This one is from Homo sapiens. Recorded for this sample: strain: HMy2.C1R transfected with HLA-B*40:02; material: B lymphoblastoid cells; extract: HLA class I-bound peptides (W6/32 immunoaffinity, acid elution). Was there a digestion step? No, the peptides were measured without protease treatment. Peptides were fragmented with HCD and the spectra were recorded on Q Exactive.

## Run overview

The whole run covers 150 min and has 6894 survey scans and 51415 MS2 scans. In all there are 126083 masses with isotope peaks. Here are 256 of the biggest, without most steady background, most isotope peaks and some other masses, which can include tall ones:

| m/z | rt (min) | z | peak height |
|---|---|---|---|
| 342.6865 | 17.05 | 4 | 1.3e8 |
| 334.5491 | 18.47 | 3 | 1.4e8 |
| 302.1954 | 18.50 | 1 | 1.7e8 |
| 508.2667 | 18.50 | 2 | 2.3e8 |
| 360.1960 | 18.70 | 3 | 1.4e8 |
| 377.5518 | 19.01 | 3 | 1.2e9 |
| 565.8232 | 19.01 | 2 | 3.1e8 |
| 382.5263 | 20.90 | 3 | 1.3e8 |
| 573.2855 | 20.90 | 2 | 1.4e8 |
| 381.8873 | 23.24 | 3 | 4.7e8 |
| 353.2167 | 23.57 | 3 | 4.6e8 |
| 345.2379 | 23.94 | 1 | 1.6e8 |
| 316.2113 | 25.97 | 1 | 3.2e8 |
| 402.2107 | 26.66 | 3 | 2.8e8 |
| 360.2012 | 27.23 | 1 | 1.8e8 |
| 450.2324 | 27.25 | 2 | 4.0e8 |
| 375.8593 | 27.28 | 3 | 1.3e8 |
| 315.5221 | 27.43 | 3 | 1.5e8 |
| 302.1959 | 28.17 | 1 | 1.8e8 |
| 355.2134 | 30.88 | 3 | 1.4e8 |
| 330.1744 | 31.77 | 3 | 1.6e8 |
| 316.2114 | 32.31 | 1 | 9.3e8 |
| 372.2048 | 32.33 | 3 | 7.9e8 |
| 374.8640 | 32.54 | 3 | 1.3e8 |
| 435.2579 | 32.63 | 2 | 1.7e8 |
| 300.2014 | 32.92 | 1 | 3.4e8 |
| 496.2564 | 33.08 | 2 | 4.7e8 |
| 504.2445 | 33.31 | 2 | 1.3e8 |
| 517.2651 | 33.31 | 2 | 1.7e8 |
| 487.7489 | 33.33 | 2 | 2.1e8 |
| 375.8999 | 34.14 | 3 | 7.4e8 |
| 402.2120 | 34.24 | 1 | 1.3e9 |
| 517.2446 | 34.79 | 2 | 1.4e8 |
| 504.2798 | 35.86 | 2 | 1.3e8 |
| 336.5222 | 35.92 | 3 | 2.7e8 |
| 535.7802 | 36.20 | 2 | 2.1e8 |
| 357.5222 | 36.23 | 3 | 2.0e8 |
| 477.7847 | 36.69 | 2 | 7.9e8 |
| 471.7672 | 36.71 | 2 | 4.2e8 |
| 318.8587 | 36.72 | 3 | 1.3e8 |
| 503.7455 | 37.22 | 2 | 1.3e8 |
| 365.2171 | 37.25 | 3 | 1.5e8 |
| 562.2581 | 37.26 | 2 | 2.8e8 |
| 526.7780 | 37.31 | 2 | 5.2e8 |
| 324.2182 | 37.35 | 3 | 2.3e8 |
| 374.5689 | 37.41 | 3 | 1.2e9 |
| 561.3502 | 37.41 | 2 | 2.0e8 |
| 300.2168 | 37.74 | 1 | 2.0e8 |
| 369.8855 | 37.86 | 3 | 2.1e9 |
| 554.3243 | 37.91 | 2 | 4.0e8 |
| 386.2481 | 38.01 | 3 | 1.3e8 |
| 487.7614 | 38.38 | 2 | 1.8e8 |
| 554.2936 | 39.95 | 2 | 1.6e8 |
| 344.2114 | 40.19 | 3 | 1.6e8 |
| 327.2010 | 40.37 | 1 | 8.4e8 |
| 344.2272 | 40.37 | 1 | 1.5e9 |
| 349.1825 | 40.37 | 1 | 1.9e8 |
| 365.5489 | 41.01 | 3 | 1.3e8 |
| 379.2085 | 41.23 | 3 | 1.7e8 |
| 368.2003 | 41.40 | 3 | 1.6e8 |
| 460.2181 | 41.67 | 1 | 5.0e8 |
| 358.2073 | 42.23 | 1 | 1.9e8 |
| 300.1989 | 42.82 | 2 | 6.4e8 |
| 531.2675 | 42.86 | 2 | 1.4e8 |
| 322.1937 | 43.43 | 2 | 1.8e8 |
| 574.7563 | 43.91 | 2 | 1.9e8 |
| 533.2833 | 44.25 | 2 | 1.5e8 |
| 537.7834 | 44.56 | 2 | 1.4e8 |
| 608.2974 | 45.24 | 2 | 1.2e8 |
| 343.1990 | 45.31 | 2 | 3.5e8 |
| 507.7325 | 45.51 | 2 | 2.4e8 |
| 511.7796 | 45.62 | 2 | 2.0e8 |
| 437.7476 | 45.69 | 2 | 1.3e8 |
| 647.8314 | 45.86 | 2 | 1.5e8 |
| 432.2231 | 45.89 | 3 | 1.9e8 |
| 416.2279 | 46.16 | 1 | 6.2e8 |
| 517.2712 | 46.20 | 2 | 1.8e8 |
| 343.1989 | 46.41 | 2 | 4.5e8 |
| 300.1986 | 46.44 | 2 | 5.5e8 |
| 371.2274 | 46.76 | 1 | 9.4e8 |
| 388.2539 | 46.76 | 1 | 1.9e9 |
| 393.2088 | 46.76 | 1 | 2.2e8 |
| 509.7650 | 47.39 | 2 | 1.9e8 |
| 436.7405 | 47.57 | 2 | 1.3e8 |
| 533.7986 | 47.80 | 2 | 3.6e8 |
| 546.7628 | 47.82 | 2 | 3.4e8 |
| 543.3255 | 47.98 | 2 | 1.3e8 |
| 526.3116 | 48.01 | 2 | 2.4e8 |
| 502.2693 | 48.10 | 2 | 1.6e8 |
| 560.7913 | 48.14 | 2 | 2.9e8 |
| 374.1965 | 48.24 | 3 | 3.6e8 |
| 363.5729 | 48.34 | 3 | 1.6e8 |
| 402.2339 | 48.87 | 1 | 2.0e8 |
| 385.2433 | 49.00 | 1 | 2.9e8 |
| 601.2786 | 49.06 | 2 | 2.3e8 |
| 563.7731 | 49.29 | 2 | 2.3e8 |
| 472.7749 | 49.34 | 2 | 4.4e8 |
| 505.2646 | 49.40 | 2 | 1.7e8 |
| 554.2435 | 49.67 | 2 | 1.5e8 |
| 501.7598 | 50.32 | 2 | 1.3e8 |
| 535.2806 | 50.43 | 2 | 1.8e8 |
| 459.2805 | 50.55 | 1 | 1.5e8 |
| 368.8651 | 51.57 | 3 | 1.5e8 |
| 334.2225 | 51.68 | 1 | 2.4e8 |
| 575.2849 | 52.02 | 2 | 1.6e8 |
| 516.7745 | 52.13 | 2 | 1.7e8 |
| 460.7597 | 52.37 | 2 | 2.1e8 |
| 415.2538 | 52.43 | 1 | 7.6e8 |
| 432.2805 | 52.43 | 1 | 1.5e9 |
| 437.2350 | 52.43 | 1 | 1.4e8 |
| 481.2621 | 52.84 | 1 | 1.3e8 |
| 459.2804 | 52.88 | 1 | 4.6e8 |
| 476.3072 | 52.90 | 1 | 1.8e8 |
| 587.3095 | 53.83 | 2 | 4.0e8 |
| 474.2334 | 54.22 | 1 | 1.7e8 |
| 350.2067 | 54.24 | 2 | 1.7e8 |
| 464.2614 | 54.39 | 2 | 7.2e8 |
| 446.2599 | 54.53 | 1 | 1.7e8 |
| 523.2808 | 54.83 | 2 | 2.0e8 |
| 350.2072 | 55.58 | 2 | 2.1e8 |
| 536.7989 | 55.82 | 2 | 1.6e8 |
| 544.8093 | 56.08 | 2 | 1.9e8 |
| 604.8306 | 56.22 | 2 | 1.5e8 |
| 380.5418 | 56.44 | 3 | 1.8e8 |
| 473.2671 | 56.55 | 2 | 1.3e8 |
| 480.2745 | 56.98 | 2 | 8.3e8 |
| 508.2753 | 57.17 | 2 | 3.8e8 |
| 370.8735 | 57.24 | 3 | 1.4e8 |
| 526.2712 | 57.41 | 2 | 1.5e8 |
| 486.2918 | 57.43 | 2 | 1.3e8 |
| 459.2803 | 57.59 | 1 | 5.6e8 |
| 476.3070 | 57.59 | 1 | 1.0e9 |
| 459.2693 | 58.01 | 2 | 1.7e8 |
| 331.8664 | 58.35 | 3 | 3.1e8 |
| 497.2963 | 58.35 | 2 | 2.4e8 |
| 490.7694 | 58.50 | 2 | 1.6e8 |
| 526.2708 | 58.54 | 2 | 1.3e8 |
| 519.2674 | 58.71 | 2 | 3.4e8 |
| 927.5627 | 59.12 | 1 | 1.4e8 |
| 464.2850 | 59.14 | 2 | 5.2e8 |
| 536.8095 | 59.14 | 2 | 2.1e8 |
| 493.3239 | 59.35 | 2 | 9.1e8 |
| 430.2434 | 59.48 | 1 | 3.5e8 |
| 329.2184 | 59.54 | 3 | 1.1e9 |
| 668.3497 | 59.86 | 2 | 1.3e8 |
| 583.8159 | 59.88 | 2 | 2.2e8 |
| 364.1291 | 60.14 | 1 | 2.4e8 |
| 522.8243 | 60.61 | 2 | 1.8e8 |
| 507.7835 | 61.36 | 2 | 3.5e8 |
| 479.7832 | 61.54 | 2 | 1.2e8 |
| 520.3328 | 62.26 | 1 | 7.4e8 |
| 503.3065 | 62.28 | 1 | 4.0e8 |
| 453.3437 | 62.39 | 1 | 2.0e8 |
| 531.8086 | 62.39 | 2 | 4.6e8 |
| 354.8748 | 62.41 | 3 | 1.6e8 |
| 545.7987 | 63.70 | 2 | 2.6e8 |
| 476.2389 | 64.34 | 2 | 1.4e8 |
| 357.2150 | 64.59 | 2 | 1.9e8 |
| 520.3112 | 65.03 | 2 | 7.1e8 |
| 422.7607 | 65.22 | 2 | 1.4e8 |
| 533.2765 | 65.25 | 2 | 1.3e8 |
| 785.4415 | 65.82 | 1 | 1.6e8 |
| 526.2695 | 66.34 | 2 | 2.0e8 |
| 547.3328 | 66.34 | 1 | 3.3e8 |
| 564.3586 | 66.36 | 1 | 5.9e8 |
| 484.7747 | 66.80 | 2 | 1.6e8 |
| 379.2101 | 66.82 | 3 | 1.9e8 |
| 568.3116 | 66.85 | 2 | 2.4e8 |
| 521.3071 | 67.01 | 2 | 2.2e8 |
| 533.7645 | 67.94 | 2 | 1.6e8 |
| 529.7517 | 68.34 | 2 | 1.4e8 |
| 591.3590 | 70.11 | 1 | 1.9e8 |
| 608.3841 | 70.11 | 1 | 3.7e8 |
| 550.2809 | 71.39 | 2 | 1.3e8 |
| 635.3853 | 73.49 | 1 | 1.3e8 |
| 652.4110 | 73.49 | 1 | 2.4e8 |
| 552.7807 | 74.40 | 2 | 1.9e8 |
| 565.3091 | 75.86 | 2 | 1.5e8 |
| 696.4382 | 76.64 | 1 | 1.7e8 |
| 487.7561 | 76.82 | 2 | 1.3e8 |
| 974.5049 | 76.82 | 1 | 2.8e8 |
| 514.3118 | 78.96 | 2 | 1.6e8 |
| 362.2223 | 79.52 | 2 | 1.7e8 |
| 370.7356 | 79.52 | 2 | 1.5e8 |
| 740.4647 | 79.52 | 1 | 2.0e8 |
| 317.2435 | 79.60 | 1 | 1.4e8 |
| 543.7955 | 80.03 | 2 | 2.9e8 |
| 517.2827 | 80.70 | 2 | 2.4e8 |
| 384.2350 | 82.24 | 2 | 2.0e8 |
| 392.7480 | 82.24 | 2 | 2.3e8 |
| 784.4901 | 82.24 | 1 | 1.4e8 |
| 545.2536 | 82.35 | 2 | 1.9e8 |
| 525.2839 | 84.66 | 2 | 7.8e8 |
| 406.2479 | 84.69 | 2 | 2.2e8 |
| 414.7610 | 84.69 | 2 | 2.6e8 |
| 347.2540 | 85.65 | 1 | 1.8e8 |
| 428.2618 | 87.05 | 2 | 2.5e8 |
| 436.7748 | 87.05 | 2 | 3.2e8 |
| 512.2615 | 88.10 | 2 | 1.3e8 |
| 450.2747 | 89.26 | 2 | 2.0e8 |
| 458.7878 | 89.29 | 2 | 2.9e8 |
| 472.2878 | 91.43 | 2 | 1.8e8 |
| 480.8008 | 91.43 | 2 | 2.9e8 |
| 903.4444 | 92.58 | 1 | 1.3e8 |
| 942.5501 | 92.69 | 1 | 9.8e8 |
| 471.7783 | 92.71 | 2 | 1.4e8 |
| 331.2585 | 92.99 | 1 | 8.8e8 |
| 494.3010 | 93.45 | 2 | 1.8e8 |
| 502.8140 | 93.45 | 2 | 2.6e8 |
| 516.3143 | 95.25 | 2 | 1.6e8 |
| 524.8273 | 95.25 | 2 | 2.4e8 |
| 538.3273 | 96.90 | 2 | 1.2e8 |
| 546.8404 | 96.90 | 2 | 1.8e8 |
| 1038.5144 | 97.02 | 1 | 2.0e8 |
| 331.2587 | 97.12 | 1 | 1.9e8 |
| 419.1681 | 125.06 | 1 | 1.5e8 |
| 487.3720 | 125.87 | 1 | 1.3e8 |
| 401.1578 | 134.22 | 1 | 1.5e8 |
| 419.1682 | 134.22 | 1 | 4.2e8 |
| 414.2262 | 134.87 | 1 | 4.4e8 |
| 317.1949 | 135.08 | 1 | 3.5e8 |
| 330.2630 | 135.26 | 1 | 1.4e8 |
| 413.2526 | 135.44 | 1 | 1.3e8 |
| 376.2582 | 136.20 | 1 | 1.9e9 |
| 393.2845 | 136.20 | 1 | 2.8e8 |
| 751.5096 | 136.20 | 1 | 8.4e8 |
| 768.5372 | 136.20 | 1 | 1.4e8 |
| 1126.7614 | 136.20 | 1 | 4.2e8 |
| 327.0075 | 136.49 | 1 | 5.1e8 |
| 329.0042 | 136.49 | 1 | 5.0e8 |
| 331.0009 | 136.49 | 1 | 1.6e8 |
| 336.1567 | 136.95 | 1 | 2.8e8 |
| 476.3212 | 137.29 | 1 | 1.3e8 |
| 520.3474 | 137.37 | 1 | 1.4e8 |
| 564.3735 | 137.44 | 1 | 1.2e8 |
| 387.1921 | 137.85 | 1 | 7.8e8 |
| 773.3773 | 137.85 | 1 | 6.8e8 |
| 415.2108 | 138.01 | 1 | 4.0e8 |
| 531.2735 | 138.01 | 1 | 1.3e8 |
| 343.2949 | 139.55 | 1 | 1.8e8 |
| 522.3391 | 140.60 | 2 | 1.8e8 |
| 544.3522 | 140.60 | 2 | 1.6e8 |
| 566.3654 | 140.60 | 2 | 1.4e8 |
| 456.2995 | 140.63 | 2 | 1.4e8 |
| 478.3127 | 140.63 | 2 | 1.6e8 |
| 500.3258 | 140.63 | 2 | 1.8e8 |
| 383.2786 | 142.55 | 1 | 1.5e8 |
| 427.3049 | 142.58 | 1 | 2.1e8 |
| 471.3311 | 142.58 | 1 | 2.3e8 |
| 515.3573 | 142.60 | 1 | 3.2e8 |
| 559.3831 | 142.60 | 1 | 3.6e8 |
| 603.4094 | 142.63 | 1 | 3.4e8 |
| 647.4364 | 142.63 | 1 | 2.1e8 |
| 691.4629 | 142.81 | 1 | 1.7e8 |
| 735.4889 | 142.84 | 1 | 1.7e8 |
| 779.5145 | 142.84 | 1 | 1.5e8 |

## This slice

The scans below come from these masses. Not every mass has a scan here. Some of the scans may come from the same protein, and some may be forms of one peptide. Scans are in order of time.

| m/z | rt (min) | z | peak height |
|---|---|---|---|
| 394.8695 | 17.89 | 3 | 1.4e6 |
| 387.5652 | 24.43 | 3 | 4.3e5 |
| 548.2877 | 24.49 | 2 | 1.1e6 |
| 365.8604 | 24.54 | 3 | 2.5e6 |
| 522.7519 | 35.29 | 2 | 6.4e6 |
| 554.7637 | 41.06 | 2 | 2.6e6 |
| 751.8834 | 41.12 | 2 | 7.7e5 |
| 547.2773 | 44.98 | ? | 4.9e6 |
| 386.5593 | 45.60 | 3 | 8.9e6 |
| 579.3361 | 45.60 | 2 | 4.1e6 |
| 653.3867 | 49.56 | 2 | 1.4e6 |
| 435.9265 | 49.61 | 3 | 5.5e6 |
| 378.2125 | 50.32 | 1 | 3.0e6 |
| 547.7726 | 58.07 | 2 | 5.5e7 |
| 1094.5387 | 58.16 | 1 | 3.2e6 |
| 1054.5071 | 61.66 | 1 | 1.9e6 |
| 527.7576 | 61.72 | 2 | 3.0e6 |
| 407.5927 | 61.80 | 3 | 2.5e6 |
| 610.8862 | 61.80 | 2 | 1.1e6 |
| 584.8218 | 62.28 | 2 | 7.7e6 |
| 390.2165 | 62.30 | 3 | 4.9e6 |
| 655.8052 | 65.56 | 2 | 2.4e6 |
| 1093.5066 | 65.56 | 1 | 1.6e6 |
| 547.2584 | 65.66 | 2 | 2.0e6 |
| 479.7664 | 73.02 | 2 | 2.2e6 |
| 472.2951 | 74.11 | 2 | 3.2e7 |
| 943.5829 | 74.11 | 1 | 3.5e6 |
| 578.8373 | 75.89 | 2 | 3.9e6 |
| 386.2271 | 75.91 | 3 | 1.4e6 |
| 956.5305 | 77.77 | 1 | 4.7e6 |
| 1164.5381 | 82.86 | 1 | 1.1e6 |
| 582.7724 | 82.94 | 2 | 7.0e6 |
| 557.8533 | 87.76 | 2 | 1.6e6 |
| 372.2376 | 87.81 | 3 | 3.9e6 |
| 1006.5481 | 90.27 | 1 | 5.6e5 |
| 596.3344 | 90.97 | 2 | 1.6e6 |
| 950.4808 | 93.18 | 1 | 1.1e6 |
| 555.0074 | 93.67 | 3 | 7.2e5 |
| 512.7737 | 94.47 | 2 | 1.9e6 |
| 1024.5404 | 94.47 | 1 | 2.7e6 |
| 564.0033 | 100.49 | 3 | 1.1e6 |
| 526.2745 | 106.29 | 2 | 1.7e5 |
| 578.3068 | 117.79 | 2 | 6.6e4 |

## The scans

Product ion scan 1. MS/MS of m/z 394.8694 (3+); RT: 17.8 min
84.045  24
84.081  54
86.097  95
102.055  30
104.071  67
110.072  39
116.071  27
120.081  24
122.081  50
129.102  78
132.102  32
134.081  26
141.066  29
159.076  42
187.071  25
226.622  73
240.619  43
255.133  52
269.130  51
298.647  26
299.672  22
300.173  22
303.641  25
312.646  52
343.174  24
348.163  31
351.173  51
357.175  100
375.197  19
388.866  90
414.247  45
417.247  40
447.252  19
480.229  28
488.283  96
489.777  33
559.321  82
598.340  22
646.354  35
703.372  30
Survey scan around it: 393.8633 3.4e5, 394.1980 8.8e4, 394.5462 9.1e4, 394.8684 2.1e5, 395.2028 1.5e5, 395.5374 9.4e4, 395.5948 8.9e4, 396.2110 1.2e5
Candidate: GERHGSAAERL 99%
Labelled peaks: 84.045: imm(E-H2O) | 86.097: imm(L/I) | 102.055: imm(E) | 110.072: imm(H) | 132.102: y1 | 159.076: a2 | 187.071: b2 | 240.619: b4++ | 269.130: b5++ | 303.641: b6-H2O++ | 312.646: b6++ | 343.174: b3 | 348.163: b7++ | 388.866: prec-H2O+++ | 417.247: y3 | 480.229: b4 | 488.283: y4 | 559.321: y5 | 646.354: y6 | 703.372: y7

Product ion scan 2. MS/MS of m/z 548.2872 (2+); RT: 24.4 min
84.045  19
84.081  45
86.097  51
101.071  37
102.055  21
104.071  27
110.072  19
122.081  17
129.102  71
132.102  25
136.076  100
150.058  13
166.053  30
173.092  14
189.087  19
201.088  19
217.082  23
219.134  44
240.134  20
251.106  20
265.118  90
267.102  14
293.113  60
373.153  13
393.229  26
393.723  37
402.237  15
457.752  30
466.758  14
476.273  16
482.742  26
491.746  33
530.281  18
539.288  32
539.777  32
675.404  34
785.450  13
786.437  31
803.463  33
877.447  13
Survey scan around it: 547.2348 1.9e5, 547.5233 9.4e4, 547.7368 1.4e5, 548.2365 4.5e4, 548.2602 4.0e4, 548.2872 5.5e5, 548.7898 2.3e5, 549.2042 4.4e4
Candidate: YEQKAKESL 99%
Labelled peaks: 84.045: imm(E-H2O) | 84.081: imm(K-NH3) | 86.097: imm(L/I) | 101.071: imm(Q) | 102.055: imm(E) | 132.102: y1 | 136.076: imm(Y) | 189.087: int ES-CO | 217.082: int ES | 219.134: y2 | 265.118: a2 | 293.113: b2 | 393.229: y7-H2O++ | 393.723: y7-NH3++ | 402.237: y7++ | 457.752: y8-H2O++ | 466.758: y8++ | 476.273: y4 | 482.742: b8++ | 530.281: y5-NH3 | 539.288: prec-H2O++ | 539.777: prec-NH3++ | 675.404: y6 | 785.450: y7-H2O | 786.437: y7-NH3 | 803.463: y7 | 877.447: b7

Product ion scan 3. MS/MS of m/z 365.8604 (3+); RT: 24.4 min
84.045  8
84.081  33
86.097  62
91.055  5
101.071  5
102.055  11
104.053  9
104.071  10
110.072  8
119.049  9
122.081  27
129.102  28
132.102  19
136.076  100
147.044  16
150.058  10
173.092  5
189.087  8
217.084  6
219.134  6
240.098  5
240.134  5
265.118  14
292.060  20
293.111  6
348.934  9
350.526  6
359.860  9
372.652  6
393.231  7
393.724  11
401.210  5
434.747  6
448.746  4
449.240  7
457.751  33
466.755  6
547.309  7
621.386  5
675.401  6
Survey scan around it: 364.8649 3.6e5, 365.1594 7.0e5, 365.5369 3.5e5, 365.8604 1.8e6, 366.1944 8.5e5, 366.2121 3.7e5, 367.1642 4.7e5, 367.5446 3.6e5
Same neutral mass as scan 2, in a different charge state and at about the same time. Shared peaks include scan 2's b2, y1, y2, y6 and y8++.
Candidate: YEQKAKESL 99%
Labelled peaks: 84.045: imm(E-H2O) | 84.081: imm(K-NH3) | 86.097: imm(L/I) | 101.071: imm(Q) | 102.055: imm(E) | 132.102: y1 | 136.076: imm(Y) | 219.134: y2 | 265.118: a2 | 293.111: b2 | 359.860: prec-H2O+++ | 393.231: y7-H2O++ | 393.724: y7-NH3++ | 457.751: y8-H2O++ | 466.755: y8++ | 547.309: y5 | 675.401: y6

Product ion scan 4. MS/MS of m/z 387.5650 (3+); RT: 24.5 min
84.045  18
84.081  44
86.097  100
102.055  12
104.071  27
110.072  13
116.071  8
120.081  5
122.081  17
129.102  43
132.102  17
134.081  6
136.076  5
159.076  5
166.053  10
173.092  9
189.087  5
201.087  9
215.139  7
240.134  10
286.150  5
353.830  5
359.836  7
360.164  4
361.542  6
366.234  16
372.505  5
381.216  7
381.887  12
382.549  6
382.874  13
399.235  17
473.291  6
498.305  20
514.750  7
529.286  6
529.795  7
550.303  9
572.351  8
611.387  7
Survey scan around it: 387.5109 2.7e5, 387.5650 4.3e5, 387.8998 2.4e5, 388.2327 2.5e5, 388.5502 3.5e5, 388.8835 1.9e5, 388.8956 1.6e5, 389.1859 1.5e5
Candidate: RELVLKQKM[+15.9949] 99%
Labelled peaks: 84.045: imm(E-H2O) | 84.081: imm(K-NH3) | 86.097: imm(L/I) | 102.055: imm(E) | 166.053: y1 | 286.150: b2 | 366.234: prec-CH4SO+++ | 381.887: prec-NH3+++ | 399.235: b3 | 498.305: b4 | 550.303: y4 | 611.387: b5

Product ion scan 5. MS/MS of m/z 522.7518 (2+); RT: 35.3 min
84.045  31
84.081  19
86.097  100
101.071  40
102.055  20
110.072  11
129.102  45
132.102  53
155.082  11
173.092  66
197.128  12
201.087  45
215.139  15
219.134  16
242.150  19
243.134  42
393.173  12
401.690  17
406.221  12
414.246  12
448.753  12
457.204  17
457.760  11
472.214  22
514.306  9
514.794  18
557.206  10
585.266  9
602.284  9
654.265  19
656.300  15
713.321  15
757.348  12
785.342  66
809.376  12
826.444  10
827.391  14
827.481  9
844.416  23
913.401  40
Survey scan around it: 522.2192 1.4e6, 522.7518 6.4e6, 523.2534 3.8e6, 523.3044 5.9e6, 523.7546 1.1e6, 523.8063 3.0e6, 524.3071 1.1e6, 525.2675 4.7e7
Candidate: AEDRPSEQL 99%
Labelled peaks: 84.045: imm(E-H2O) | 86.097: imm(L/I) | 101.071: imm(Q) | 102.055: imm(E) | 132.102: y1 | 173.092: a2 | 201.087: b2 | 242.150: y2-H2O | 243.134: y2-NH3 | 393.173: b7++ | 457.204: b8++ | 472.214: b4 | 656.300: b6 | 757.348: a7 | 785.342: b7 | 827.391: y7-NH3 | 844.416: y7 | 913.401: b8

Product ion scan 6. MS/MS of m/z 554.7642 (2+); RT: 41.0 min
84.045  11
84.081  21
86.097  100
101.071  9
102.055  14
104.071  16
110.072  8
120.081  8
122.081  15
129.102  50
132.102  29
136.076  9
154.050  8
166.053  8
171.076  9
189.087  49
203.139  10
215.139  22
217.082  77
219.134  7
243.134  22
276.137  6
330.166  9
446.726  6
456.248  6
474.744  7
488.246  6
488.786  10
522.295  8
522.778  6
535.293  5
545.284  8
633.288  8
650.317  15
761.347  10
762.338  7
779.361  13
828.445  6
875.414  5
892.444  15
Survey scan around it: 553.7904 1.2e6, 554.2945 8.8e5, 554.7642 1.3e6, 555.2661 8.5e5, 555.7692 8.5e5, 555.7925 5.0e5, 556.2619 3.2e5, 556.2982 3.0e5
Candidate: SELEDM[+15.9949]KQL 99%
Labelled peaks: 84.045: imm(E-H2O) | 84.081: imm(K-NH3) | 86.097: imm(L/I) | 101.071: imm(Q) | 102.055: imm(E) | 132.102: y1 | 189.087: a2 | 217.082: b2 | 243.134: y2-NH3 | 276.137: int M[+15.9949]K | 330.166: b3 | 446.726: y7++ | 535.293: y4 | 633.288: y5-NH3 | 650.317: y5 | 761.347: y6-H2O | 762.338: y6-NH3 | 779.361: y6 | 828.445: y7-CH4SO | 875.414: y7-NH3 | 892.444: y7

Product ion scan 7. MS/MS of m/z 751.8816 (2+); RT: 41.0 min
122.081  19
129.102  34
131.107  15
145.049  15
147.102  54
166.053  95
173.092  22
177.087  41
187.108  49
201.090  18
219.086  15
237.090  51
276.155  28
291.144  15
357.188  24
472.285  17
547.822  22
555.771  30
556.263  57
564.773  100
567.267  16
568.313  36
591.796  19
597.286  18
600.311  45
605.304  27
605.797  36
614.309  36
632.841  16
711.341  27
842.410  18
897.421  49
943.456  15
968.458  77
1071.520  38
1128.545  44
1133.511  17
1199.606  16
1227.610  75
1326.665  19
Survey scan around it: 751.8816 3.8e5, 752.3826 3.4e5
Candidate: unassigned

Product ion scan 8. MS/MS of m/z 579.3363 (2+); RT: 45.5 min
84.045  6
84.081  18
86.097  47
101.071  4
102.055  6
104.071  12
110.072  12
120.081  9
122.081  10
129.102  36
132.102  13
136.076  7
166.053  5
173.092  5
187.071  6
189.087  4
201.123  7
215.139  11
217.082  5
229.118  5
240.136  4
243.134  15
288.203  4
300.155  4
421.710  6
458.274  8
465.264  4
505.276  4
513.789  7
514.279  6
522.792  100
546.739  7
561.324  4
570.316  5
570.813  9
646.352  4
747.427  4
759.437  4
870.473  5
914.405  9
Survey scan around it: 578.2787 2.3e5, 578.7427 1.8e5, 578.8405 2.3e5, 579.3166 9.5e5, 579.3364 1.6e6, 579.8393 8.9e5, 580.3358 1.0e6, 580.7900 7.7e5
Candidate: LERLTQERI 99%
Labelled peaks: 84.045: imm(E-H2O) | 86.097: imm(L/I) | 101.071: imm(Q) | 102.055: imm(E) | 132.102: y1 | 215.139: a2 | 243.134: b2 | 288.203: y2 | 458.274: y7++ | 505.276: b8-NH3++ | 513.789: b8++ | 514.279: y8-NH3++ | 522.792: y8++ | 646.352: y5 | 759.437: y6 | 870.473: b7

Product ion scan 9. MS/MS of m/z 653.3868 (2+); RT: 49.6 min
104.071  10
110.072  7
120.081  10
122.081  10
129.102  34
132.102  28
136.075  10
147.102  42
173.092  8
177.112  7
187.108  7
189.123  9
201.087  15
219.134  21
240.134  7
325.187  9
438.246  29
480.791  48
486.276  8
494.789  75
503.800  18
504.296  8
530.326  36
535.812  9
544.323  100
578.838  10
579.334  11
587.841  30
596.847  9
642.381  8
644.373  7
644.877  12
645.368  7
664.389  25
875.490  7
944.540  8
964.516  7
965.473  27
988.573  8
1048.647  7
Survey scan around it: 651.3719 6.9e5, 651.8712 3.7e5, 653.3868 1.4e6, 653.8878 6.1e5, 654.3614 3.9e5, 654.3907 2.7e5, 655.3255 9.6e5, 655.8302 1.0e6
Candidate: KELRHPNIVSL 99%
Labelled peaks: 110.072: imm(H) | 132.102: y1 | 187.108: int VS | 219.134: y2 | 240.134: b2-H2O | 325.187: int PNI | 438.246: b7++ | 486.276: b8-NH3++ | 494.789: b8++ | 535.812: b9-NH3++ | 544.323: b9++ | 578.838: b10-H2O++ | 579.334: b10-H2O++ iso1 | 587.841: b10++ | 642.381: y6 | 644.877: prec-NH3++ | 664.389: b5 | 875.490: b7 | 988.573: b8

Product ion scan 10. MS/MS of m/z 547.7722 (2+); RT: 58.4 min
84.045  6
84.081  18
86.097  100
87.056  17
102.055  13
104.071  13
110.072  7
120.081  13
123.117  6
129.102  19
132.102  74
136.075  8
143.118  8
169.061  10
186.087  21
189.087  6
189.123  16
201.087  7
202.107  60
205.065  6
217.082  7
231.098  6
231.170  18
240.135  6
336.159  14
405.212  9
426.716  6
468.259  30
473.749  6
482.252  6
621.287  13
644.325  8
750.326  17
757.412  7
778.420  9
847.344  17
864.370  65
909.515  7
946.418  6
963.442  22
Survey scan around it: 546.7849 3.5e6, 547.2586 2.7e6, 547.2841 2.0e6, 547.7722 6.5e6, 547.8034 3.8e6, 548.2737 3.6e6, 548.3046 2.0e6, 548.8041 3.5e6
Candidate: KEFSEENVL 99%
Labelled peaks: 84.045: imm(E-H2O) | 84.081: imm(K-NH3) | 86.097: imm(L/I) | 87.056: imm(N) | 102.055: imm(E) | 120.081: imm(F) | 132.102: y1 | 189.087: int SE-CO | 217.082: int SE | 231.170: y2 | 240.135: b2-H2O | 405.212: b3 | 621.287: b5 | 750.326: b6 | 847.344: b7-NH3 | 864.370: b7 | 946.418: b8-NH3 | 963.442: b8

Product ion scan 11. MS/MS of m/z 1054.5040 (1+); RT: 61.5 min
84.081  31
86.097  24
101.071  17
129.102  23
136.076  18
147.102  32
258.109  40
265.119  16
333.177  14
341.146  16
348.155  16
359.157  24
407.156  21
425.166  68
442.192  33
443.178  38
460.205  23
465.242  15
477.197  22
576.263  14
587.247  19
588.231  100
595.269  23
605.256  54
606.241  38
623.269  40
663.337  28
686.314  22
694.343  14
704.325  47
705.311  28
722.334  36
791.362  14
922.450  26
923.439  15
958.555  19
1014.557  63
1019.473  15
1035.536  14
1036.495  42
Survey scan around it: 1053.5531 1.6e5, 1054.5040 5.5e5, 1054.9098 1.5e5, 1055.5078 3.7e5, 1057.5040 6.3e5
Candidate: QETTYVSNL 99%
Labelled peaks: 86.097: imm(L/I) | 101.071: a1 | 136.076: imm(Y) | 258.109: b2 | 265.119: int TY | 333.177: y3 | 359.157: b3 | 442.192: b4-H2O | 443.178: b4-NH3 | 460.205: b4 | 605.256: b5-H2O | 606.241: b5-NH3 | 623.269: b5 | 694.343: a6 | 704.325: b6-H2O | 705.311: b6-NH3 | 722.334: b6 | 791.362: b7-H2O | 1036.495: prec-H2O

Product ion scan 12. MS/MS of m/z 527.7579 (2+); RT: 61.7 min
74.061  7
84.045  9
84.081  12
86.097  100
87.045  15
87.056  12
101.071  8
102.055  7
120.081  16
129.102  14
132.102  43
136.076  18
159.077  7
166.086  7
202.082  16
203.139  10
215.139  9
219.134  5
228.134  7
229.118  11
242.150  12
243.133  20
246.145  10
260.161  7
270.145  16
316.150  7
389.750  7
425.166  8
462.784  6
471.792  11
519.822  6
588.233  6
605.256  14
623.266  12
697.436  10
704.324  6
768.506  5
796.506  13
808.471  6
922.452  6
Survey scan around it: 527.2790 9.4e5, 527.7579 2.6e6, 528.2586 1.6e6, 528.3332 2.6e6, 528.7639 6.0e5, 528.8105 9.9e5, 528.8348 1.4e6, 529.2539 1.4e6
Candidate: QETTYVSNL 90%
Labelled peaks: 74.061: imm(T) | 84.045: imm(E-H2O) | 86.097: imm(L/I) | 87.056: imm(N) | 101.071: a1 | 102.055: imm(E) | 132.102: y1 | 136.076: imm(Y) | 202.082: int SN | 228.134: y2-H2O | 229.118: y2-NH3 | 246.145: y2 | 316.150: y3-NH3 | 605.256: b5-H2O | 623.266: b5 | 704.324: b6-H2O

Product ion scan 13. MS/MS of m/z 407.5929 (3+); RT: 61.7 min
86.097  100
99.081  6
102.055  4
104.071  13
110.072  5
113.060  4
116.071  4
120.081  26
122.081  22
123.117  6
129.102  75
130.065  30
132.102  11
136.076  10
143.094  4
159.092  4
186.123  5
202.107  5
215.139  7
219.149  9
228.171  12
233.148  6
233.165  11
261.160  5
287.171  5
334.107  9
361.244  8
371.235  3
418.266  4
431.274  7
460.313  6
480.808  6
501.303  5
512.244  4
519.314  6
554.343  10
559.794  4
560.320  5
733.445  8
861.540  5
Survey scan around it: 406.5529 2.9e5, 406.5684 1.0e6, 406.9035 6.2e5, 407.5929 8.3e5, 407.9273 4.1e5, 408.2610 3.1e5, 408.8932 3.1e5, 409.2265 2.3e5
Candidate: IFVKTLTGKTI 99%
Labelled peaks: 86.097: imm(L/I) | 120.081: imm(F) | 132.102: y1 | 186.123: int GK | 215.139: y2-H2O | 228.171: int VK | 233.148: y2 | 233.165: a2 | 261.160: b2 | 287.171: int TGK | 361.244: y3 | 418.266: y4 | 431.274: y8++ | 480.808: y9++ | 501.303: y5-H2O | 519.314: y5 | 554.343: y10++ | 733.445: y7 | 861.540: y8

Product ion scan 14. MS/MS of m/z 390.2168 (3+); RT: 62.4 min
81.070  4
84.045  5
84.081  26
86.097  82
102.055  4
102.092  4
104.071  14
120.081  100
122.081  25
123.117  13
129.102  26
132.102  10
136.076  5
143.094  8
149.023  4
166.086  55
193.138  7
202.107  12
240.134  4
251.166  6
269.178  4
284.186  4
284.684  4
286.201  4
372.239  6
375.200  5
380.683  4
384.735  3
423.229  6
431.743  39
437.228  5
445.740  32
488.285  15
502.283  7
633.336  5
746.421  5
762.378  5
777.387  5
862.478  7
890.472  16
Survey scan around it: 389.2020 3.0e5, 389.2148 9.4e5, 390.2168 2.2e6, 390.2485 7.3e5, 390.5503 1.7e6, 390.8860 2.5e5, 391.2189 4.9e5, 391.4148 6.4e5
Candidate: KEYERAIIF 90%
Labelled peaks: 84.045: imm(E-H2O) | 84.081: imm(K-NH3) | 86.097: imm(L/I) | 102.055: imm(E) | 120.081: imm(F) | 136.076: imm(Y) | 166.086: y1 | 240.134: b2-H2O | 380.683: b6-NH3++ | 437.228: b7-NH3++ | 445.740: b7++ | 502.283: b8++ | 777.387: b6 | 862.478: a7 | 890.472: b7

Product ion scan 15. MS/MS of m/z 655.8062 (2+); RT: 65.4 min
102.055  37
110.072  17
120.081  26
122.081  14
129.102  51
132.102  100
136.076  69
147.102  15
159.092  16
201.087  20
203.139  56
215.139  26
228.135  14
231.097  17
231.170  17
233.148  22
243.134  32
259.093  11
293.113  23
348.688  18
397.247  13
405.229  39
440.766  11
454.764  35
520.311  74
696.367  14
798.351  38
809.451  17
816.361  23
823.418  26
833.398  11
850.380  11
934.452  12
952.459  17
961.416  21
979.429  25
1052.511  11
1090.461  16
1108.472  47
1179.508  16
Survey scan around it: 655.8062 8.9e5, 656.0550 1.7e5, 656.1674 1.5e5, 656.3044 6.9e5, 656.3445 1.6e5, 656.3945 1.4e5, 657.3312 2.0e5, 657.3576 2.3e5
Candidate: EEWRSQYEAL 99%
Labelled peaks: 102.055: a1 | 132.102: y1 | 136.076: imm(Y) | 159.092: imm(W) | 201.087: int EA | 203.139: y2 | 231.097: a2 | 259.093: b2 | 293.113: int YE | 798.351: b6-H2O | 816.361: b6 | 961.416: b7-H2O | 979.429: b7 | 1052.511: y8 | 1090.461: b8-H2O | 1108.472: b8 | 1179.508: b9

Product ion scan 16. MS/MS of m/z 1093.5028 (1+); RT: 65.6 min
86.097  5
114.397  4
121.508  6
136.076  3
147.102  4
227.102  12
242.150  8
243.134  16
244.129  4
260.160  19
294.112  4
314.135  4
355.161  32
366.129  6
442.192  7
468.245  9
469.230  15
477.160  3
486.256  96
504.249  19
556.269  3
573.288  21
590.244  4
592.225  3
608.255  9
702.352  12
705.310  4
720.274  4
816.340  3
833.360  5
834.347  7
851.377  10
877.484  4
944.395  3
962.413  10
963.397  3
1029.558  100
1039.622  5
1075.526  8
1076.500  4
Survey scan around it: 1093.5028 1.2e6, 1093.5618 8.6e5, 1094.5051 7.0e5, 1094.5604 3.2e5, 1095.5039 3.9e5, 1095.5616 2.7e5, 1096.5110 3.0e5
Candidate: IEYDSPEQL 99%
Labelled peaks: 86.097: imm(L/I) | 136.076: imm(Y) | 227.102: int PE | 242.150: y2-H2O | 243.134: b2 | 260.160: y2 | 314.135: int SPE | 355.161: int PEQ | 366.129: int YDS | 442.192: int SPEQ | 468.245: y4-H2O | 469.230: y4-NH3 | 486.256: y4 | 573.288: y5 | 590.244: b5-H2O | 608.255: b5 | 705.310: b6 | 816.340: b7-H2O | 833.360: y7-H2O | 834.347: b7 | 851.377: y7 | 944.395: b8-H2O | 962.413: b8 | 963.397: y8-NH3

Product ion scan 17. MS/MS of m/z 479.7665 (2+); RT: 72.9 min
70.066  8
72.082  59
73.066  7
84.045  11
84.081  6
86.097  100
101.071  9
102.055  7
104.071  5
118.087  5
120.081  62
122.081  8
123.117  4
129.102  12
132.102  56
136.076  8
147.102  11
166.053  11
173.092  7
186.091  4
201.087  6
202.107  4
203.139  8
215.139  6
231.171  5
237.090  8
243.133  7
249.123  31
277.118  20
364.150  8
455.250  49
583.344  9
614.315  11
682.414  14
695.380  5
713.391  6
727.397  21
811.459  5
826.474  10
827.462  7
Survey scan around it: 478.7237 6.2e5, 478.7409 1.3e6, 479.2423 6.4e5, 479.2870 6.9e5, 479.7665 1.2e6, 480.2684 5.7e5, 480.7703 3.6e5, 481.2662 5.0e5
Candidate: FEVKPPEL 99%
Labelled peaks: 70.066: imm(P) | 72.082: imm(V) | 84.045: imm(E-H2O) | 84.081: imm(K-NH3) | 86.097: imm(L/I) | 102.055: imm(E) | 120.081: imm(F) | 132.102: y1 | 243.133: y2-H2O | 249.123: a2 | 277.118: b2 | 455.250: y4 | 583.344: y5 | 682.414: y6 | 811.459: y7

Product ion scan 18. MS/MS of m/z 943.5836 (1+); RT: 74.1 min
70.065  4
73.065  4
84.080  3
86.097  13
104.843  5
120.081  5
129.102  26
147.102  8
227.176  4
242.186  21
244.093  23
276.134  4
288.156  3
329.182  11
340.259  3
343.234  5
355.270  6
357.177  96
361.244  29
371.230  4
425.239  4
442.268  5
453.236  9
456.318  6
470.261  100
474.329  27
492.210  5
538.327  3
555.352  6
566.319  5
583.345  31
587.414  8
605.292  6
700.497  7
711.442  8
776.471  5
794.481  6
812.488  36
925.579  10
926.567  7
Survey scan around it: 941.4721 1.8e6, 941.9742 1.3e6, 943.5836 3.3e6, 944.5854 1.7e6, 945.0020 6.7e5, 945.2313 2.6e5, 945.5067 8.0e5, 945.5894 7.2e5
Candidate: NELILKTL 99%
Labelled peaks: 84.080: imm(K-NH3) | 86.097: imm(L/I) | 227.176: int LI | 242.186: int LK | 244.093: b2 | 329.182: a3 | 340.259: int LIL | 343.234: y3-H2O | 355.270: int ILK | 357.177: b3 | 361.244: y3 | 442.268: a4 | 453.236: b4-NH3 | 456.318: y4-H2O | 470.261: b4 | 474.329: y4 | 555.352: a5 | 566.319: b5-NH3 | 583.345: b5 | 587.414: y5 | 700.497: y6 | 711.442: b6 | 794.481: b7-H2O | 812.488: b7 | 925.579: prec-H2O

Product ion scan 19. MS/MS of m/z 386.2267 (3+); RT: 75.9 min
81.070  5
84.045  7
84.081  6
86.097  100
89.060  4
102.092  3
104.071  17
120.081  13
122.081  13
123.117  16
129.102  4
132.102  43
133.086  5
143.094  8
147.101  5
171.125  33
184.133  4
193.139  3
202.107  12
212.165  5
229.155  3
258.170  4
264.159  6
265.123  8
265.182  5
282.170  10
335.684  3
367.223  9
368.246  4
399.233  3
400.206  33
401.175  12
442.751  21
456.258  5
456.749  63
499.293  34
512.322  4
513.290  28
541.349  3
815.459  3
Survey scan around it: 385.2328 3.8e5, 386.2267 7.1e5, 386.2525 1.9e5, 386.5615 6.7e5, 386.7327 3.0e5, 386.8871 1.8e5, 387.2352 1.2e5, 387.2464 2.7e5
Candidate: REDIRELIL 98%
Labelled peaks: 84.045: imm(E-H2O) | 86.097: imm(L/I) | 132.102: y1 | 335.684: b5++ | 399.233: int IRE | 400.206: b6++ | 401.175: b3 | 456.749: b7++ | 512.322: int IREL | 513.290: b8++

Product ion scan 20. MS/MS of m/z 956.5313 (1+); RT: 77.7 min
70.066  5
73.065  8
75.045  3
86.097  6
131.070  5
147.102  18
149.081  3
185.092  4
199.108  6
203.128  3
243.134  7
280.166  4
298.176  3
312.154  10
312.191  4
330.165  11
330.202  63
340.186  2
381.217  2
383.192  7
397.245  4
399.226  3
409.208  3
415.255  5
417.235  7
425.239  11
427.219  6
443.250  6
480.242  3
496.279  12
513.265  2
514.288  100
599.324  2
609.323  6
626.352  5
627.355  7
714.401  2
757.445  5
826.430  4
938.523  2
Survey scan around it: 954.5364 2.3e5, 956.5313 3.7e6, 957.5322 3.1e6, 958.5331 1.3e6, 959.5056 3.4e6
Candidate: LESLPSPTL 99%
Labelled peaks: 70.066: imm(P) | 86.097: imm(L/I) | 185.092: int PS | 199.108: int PT | 243.134: b2 | 280.166: int SLP-H2O | 298.176: int SLP | 312.191: y3-H2O | 330.165: b3 | 330.202: y3 | 383.192: int PSPT | 399.226: y4-H2O | 415.255: a4 | 417.235: y4 | 425.239: b4-H2O | 427.219: int ESLP | 443.250: b4 | 496.279: y5-H2O | 514.288: y5 | 609.323: b6-H2O | 714.401: y7 | 938.523: prec-H2O

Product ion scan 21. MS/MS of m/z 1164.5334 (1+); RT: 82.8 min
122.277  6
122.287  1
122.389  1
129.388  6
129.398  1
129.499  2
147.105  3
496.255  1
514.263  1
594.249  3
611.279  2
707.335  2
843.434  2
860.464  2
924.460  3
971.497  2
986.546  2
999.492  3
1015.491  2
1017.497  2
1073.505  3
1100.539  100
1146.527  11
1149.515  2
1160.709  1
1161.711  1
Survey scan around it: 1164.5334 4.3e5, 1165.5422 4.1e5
Candidate: [-17.0265]-QEVRDLFQM[+15.9949] 90%
Labelled peaks: 496.255: b4 | 594.249: b5-NH3 | 611.279: b5 | 707.335: b6-NH3 | 860.464: y7-CH4SO | 924.460: y7 | 971.497: a8 | 999.492: b8 | 1100.539: prec-CH4SO | 1146.527: prec-H2O

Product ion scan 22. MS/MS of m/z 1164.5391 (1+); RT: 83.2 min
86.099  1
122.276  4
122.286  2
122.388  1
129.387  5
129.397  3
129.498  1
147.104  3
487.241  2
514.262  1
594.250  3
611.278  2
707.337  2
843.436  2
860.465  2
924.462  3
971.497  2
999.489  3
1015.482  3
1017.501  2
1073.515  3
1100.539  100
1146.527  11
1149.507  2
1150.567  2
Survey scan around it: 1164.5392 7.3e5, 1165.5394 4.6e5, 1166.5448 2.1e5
The same precursor as scan 21 and at about the same time. Shared peaks include scan 21's b5, b8 and y7.
Candidate: [-17.0265]-QEVRDLFQM[+15.9949] 90%
Labelled peaks: 86.099: imm(L/I) | 594.250: b5-NH3 | 611.278: b5 | 707.337: b6-NH3 | 860.465: y7-CH4SO | 924.462: y7 | 971.497: a8 | 999.489: b8 | 1100.539: prec-CH4SO | 1146.527: prec-H2O

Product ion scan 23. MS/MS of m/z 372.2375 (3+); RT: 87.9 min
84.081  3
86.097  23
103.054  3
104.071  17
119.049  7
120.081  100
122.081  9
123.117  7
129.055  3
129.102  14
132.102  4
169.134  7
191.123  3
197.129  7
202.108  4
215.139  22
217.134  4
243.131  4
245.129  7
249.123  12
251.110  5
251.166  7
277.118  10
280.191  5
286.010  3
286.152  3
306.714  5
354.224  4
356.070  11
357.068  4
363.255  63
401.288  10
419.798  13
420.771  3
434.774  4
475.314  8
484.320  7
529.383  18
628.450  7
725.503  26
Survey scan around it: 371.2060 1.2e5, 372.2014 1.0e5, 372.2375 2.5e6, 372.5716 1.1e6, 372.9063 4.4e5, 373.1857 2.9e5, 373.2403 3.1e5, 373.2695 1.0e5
Candidate: FEIPVKIRL 99%
Labelled peaks: 84.081: imm(K-NH3) | 86.097: imm(L/I) | 120.081: imm(F) | 132.102: y1 | 169.134: int PV-CO | 197.129: int PV | 249.123: a2 | 277.118: b2 | 363.255: y6++ | 401.288: y3 | 419.798: y7++ | 475.314: y8-H2O++ | 484.320: y8++ | 529.383: y4 | 628.450: y5 | 725.503: y6

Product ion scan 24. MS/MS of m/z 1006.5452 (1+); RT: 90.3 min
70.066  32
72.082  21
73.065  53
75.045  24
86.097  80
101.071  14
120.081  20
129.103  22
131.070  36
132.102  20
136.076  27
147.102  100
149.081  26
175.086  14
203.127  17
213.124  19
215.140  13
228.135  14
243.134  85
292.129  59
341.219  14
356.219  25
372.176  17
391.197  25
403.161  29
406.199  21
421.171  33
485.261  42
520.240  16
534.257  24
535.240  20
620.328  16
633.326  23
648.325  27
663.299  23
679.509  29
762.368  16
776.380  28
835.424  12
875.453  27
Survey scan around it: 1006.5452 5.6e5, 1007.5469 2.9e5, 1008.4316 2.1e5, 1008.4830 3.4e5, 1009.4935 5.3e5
Candidate: LEIEYQVL 99%
Labelled peaks: 72.082: imm(V) | 86.097: imm(L/I) | 101.071: imm(Q) | 132.102: y1 | 136.076: imm(Y) | 215.140: a2 | 243.134: b2 | 341.219: y3-H2O | 356.219: b3 | 372.176: int EIE | 391.197: int YQV | 403.161: int EYQ-H2O | 406.199: int IEY | 421.171: int EYQ | 485.261: b4 | 520.240: int EYQV | 534.257: int IEYQ | 535.240: int EIEY | 620.328: a5 | 633.326: y5-H2O | 648.325: b5 | 776.380: b6 | 875.453: b7

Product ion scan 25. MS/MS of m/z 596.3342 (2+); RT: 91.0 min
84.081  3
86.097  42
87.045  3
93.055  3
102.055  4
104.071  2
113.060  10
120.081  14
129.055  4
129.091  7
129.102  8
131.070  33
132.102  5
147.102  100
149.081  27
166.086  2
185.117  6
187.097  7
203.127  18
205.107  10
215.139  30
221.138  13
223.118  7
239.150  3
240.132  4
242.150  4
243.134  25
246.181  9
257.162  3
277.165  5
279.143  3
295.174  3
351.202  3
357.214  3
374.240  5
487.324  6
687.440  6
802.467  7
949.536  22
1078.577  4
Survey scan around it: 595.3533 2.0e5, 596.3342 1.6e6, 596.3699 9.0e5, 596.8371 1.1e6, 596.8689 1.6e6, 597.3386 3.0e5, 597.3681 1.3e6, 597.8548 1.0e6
Candidate: LEFDSIIQKV 99%
Labelled peaks: 84.081: imm(K-NH3) | 86.097: imm(L/I) | 102.055: imm(E) | 120.081: imm(F) | 215.139: a2 | 243.134: b2 | 246.181: y2 | 357.214: y3-NH3 | 374.240: y3 | 487.324: y4 | 687.440: y6 | 802.467: y7 | 949.536: y8 | 1078.577: y9

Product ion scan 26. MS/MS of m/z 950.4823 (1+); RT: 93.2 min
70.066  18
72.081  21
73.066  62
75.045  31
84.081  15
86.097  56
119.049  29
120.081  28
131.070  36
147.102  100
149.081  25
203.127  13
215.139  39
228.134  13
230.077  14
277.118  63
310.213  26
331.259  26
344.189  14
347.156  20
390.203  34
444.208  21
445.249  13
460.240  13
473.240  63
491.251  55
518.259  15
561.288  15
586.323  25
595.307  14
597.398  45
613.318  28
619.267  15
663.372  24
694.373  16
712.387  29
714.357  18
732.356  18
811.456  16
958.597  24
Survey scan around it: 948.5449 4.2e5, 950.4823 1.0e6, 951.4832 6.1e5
Candidate: FEITLNDV 99%
Labelled peaks: 72.081: imm(V) | 86.097: imm(L/I) | 120.081: imm(F) | 277.118: b2 | 347.156: y3 | 390.203: b3 | 444.208: int TLND | 460.240: y4 | 473.240: b4-H2O | 491.251: b4 | 561.288: y5 | 586.323: b5-H2O

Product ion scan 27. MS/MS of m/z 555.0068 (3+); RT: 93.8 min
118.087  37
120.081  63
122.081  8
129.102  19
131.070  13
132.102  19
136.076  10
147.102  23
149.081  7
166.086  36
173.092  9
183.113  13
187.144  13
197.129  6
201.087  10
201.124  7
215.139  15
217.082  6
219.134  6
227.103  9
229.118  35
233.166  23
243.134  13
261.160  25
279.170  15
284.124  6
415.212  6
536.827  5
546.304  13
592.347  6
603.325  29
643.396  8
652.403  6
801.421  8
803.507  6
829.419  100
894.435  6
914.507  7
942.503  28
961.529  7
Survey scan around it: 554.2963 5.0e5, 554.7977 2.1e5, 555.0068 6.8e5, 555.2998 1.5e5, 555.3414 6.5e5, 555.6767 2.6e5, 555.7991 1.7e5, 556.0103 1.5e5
Candidate: IFVKTLTGKTITLEV 90%
Labelled peaks: 118.087: y1 | 120.081: imm(F) | 229.118: y2-H2O | 233.166: a2 | 261.160: b2 | 536.827: b10-NH3++ | 643.396: b12-H2O++ | 652.403: b12++ | 803.507: b7

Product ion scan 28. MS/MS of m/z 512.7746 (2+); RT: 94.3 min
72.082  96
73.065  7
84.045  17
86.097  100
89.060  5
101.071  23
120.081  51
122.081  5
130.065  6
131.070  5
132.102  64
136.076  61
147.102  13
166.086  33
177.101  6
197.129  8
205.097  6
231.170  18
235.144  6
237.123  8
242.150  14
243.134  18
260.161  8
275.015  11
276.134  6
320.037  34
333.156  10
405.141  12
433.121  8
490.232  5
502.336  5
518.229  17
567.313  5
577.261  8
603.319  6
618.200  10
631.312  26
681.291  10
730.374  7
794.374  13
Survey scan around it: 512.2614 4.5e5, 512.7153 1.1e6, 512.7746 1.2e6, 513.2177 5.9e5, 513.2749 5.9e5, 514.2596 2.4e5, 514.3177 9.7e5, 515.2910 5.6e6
Candidate: M[+15.9949]EGAIIYVI 99%
Labelled peaks: 72.082: imm(V) | 84.045: imm(E-H2O) | 86.097: imm(L/I) | 132.102: y1 | 136.076: imm(Y) | 231.170: y2 | 242.150: int GAI | 405.141: b4 | 490.232: a5 | 518.229: b5 | 567.313: b6-CH4SO | 603.319: a6 | 631.312: b6 | 730.374: b7-CH4SO | 794.374: b7

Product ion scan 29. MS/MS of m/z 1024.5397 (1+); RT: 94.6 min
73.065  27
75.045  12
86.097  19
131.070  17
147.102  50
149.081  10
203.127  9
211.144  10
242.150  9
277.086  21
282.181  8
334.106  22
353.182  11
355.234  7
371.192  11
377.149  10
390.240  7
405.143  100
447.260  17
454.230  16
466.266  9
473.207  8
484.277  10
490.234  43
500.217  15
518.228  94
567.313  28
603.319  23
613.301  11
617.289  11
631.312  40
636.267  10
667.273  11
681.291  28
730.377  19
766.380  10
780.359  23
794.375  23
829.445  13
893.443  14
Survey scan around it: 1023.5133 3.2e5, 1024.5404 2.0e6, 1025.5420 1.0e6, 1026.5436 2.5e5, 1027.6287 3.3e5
Same neutral mass as scan 28, in a different charge state and at about the same time. Recurring here: scan 28's b4, b5, b6 and b7.
Candidate: M[+15.9949]EGAIIYVI 99%
Labelled peaks: 86.097: imm(L/I) | 242.150: int GAI | 277.086: b2 | 334.106: b3 | 355.234: int GAII | 371.192: int EGAI | 377.149: a4 | 390.240: int IIY | 405.143: b4 | 454.230: b5-CH4SO | 490.234: a5 | 500.217: b5-H2O | 518.228: b5 | 567.313: b6-CH4SO | 603.319: a6 | 613.301: b6-H2O | 631.312: b6 | 730.377: b7-CH4SO | 766.380: a7 | 794.375: b7 | 829.445: b8-CH4SO | 893.443: b8

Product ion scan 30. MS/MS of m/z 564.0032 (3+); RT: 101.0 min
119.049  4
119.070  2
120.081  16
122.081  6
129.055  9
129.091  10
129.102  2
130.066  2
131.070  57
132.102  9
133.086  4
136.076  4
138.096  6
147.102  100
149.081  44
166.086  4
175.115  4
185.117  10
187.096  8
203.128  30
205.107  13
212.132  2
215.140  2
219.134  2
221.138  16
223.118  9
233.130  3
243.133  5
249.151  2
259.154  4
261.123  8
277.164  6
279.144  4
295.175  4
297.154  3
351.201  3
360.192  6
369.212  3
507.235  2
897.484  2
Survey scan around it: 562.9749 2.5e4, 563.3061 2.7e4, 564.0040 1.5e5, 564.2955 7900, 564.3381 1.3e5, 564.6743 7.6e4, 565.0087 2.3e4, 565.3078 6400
Candidate: no peptide assigned

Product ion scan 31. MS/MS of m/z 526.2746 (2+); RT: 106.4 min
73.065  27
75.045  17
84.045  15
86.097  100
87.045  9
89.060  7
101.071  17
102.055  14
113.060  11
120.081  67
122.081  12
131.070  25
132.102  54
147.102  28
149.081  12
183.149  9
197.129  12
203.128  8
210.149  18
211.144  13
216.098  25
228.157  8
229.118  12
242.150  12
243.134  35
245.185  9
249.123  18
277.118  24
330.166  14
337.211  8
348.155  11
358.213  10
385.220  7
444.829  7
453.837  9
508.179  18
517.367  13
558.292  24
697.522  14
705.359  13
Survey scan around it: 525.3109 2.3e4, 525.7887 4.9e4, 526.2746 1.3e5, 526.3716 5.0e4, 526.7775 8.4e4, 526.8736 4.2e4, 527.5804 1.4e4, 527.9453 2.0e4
Candidate: FEAPLFSQL 99%
Labelled peaks: 84.045: imm(E-H2O) | 86.097: imm(L/I) | 101.071: imm(Q) | 102.055: imm(E) | 120.081: imm(F) | 132.102: y1 | 183.149: int PL-CO | 211.144: int PL | 216.098: int SQ | 242.150: y2-H2O | 243.134: y2-NH3 | 249.123: a2 | 277.118: b2 | 330.166: y3-NH3 | 348.155: b3 | 358.213: int PLF | 558.292: b5 | 705.359: b6

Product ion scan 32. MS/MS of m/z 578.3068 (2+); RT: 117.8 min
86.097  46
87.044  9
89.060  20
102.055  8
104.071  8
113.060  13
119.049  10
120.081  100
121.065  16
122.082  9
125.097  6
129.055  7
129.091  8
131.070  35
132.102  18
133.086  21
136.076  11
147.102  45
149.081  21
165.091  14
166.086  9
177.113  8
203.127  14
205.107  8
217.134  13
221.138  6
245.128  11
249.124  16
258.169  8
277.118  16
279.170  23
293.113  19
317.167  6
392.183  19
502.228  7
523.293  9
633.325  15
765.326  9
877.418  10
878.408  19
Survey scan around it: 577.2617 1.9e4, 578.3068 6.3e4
Candidate: YEVIQPFFL 99%
Labelled peaks: 86.097: imm(L/I) | 102.055: imm(E) | 120.081: imm(F) | 132.102: y1 | 136.076: imm(Y) | 279.170: y2 | 293.113: b2 | 392.183: b3 | 523.293: y4 | 633.325: b5

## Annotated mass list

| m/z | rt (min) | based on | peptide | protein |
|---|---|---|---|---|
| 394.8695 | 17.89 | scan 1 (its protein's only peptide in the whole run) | GERHGSAAERL | SF3B4 (rests on one peptide) |
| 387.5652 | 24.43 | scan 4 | RELVLKQKM[+15.9949] | TRAF3IP3 |
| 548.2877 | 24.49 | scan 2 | YEQKAKESL | TRAF3IP3 |
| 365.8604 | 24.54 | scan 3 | YEQKAKESL | TRAF3IP3 |
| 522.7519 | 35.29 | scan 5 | AEDRPSEQL | HDAC7 |
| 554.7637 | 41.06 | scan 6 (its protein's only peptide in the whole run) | SELEDM[+15.9949]KQL | CCDC18 (rests on one peptide) |
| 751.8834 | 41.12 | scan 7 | no label | - |
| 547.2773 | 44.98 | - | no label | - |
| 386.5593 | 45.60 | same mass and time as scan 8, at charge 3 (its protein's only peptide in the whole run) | LERLTQERI | VHL (rests on one peptide) |
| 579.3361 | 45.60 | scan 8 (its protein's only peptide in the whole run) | LERLTQERI | VHL (rests on one peptide) |
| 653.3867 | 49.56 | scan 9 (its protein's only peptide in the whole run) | KELRHPNIVSL | CDK1 (rests on one peptide) |
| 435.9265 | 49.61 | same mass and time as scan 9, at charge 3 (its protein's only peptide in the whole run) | KELRHPNIVSL | CDK1 (rests on one peptide) |
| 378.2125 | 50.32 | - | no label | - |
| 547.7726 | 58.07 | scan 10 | KEFSEENVL | RGS10 |
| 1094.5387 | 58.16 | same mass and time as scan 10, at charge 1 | KEFSEENVL | RGS10 |
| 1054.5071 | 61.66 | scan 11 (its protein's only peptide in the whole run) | QETTYVSNL | GPN1 (rests on one peptide) |
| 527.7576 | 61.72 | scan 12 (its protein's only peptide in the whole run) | QETTYVSNL | GPN1 (rests on one peptide) |
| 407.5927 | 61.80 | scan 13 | IFVKTLTGKTI | UBA52 (or a close relative) |
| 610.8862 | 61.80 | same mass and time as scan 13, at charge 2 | IFVKTLTGKTI | UBA52 (or a close relative) |
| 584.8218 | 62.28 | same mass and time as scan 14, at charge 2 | KEYERAIIF | STOM |
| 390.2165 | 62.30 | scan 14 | KEYERAIIF | STOM |
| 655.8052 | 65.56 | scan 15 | EEWRSQYEAL | TRAF3IP3 |
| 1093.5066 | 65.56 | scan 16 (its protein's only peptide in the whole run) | IEYDSPEQL | WDR36 (rests on one peptide) |
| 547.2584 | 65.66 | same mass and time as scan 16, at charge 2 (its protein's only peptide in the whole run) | IEYDSPEQL | WDR36 (rests on one peptide) |
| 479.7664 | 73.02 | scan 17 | FEVKPPEL | RERE |
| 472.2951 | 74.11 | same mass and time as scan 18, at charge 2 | NELILKTL | UCK2 |
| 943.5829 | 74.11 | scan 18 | NELILKTL | UCK2 |
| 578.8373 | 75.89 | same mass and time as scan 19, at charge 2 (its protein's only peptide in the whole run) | REDIRELIL | SENP7 (rests on one peptide) |
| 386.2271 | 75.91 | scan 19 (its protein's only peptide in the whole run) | REDIRELIL | SENP7 (rests on one peptide) |
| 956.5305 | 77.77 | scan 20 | LESLPSPTL | CD58 |
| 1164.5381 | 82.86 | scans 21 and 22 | [-17.0265]-QEVRDLFQM[+15.9949] | UCK2 |
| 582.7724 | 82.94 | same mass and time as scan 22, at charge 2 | [-17.0265]-QEVRDLFQM[+15.9949] | UCK2 |
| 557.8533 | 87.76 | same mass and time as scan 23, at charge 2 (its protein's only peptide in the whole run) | FEIPVKIRL | ACSL3 (rests on one peptide) |
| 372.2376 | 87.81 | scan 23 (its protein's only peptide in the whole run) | FEIPVKIRL | ACSL3 (rests on one peptide) |
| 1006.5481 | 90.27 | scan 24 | LEIEYQVL | TMED5 |
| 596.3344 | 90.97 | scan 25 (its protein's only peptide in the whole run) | LEFDSIIQKV | SEC22C (rests on one peptide) |
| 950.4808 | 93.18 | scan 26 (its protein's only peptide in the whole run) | FEITLNDV | SELENOT (rests on one peptide) |
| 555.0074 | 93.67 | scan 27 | IFVKTLTGKTITLEV | UBA52 (or a close relative) |
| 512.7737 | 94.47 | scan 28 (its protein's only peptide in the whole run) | M[+15.9949]EGAIIYVI | ABI1 (rests on one peptide) |
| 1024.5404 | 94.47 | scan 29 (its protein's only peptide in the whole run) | M[+15.9949]EGAIIYVI | ABI1 (rests on one peptide) |
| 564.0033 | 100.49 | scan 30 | no label | - |
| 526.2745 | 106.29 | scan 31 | FEAPLFSQL | HEATR1 |
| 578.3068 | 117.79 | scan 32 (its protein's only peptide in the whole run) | YEVIQPFFL | MFHAS1 (rests on one peptide) |

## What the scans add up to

- Scans 2, 3, 4 and 15: 3 peptides of TRAF3-interacting JNK-activating modulator (TRAF3IP3, Q9Y228). These scans cover residues 207-215, 279-287 and 316-325 of its 551 residues.
- Scans 13 and 27: 2 peptides of Ubiquitin-ribosomal protein eL40 fusion protein (UBA52, P62987). These scans cover residues 3-17 of its 128 residues. Each could also come from a close relative.
- Scans 18, 21 and 22: 2 peptides of Uridine-cytidine kinase 2 (UCK2, Q9BZX2). These scans cover residues 91-98 and 143-151 of its 261 residues.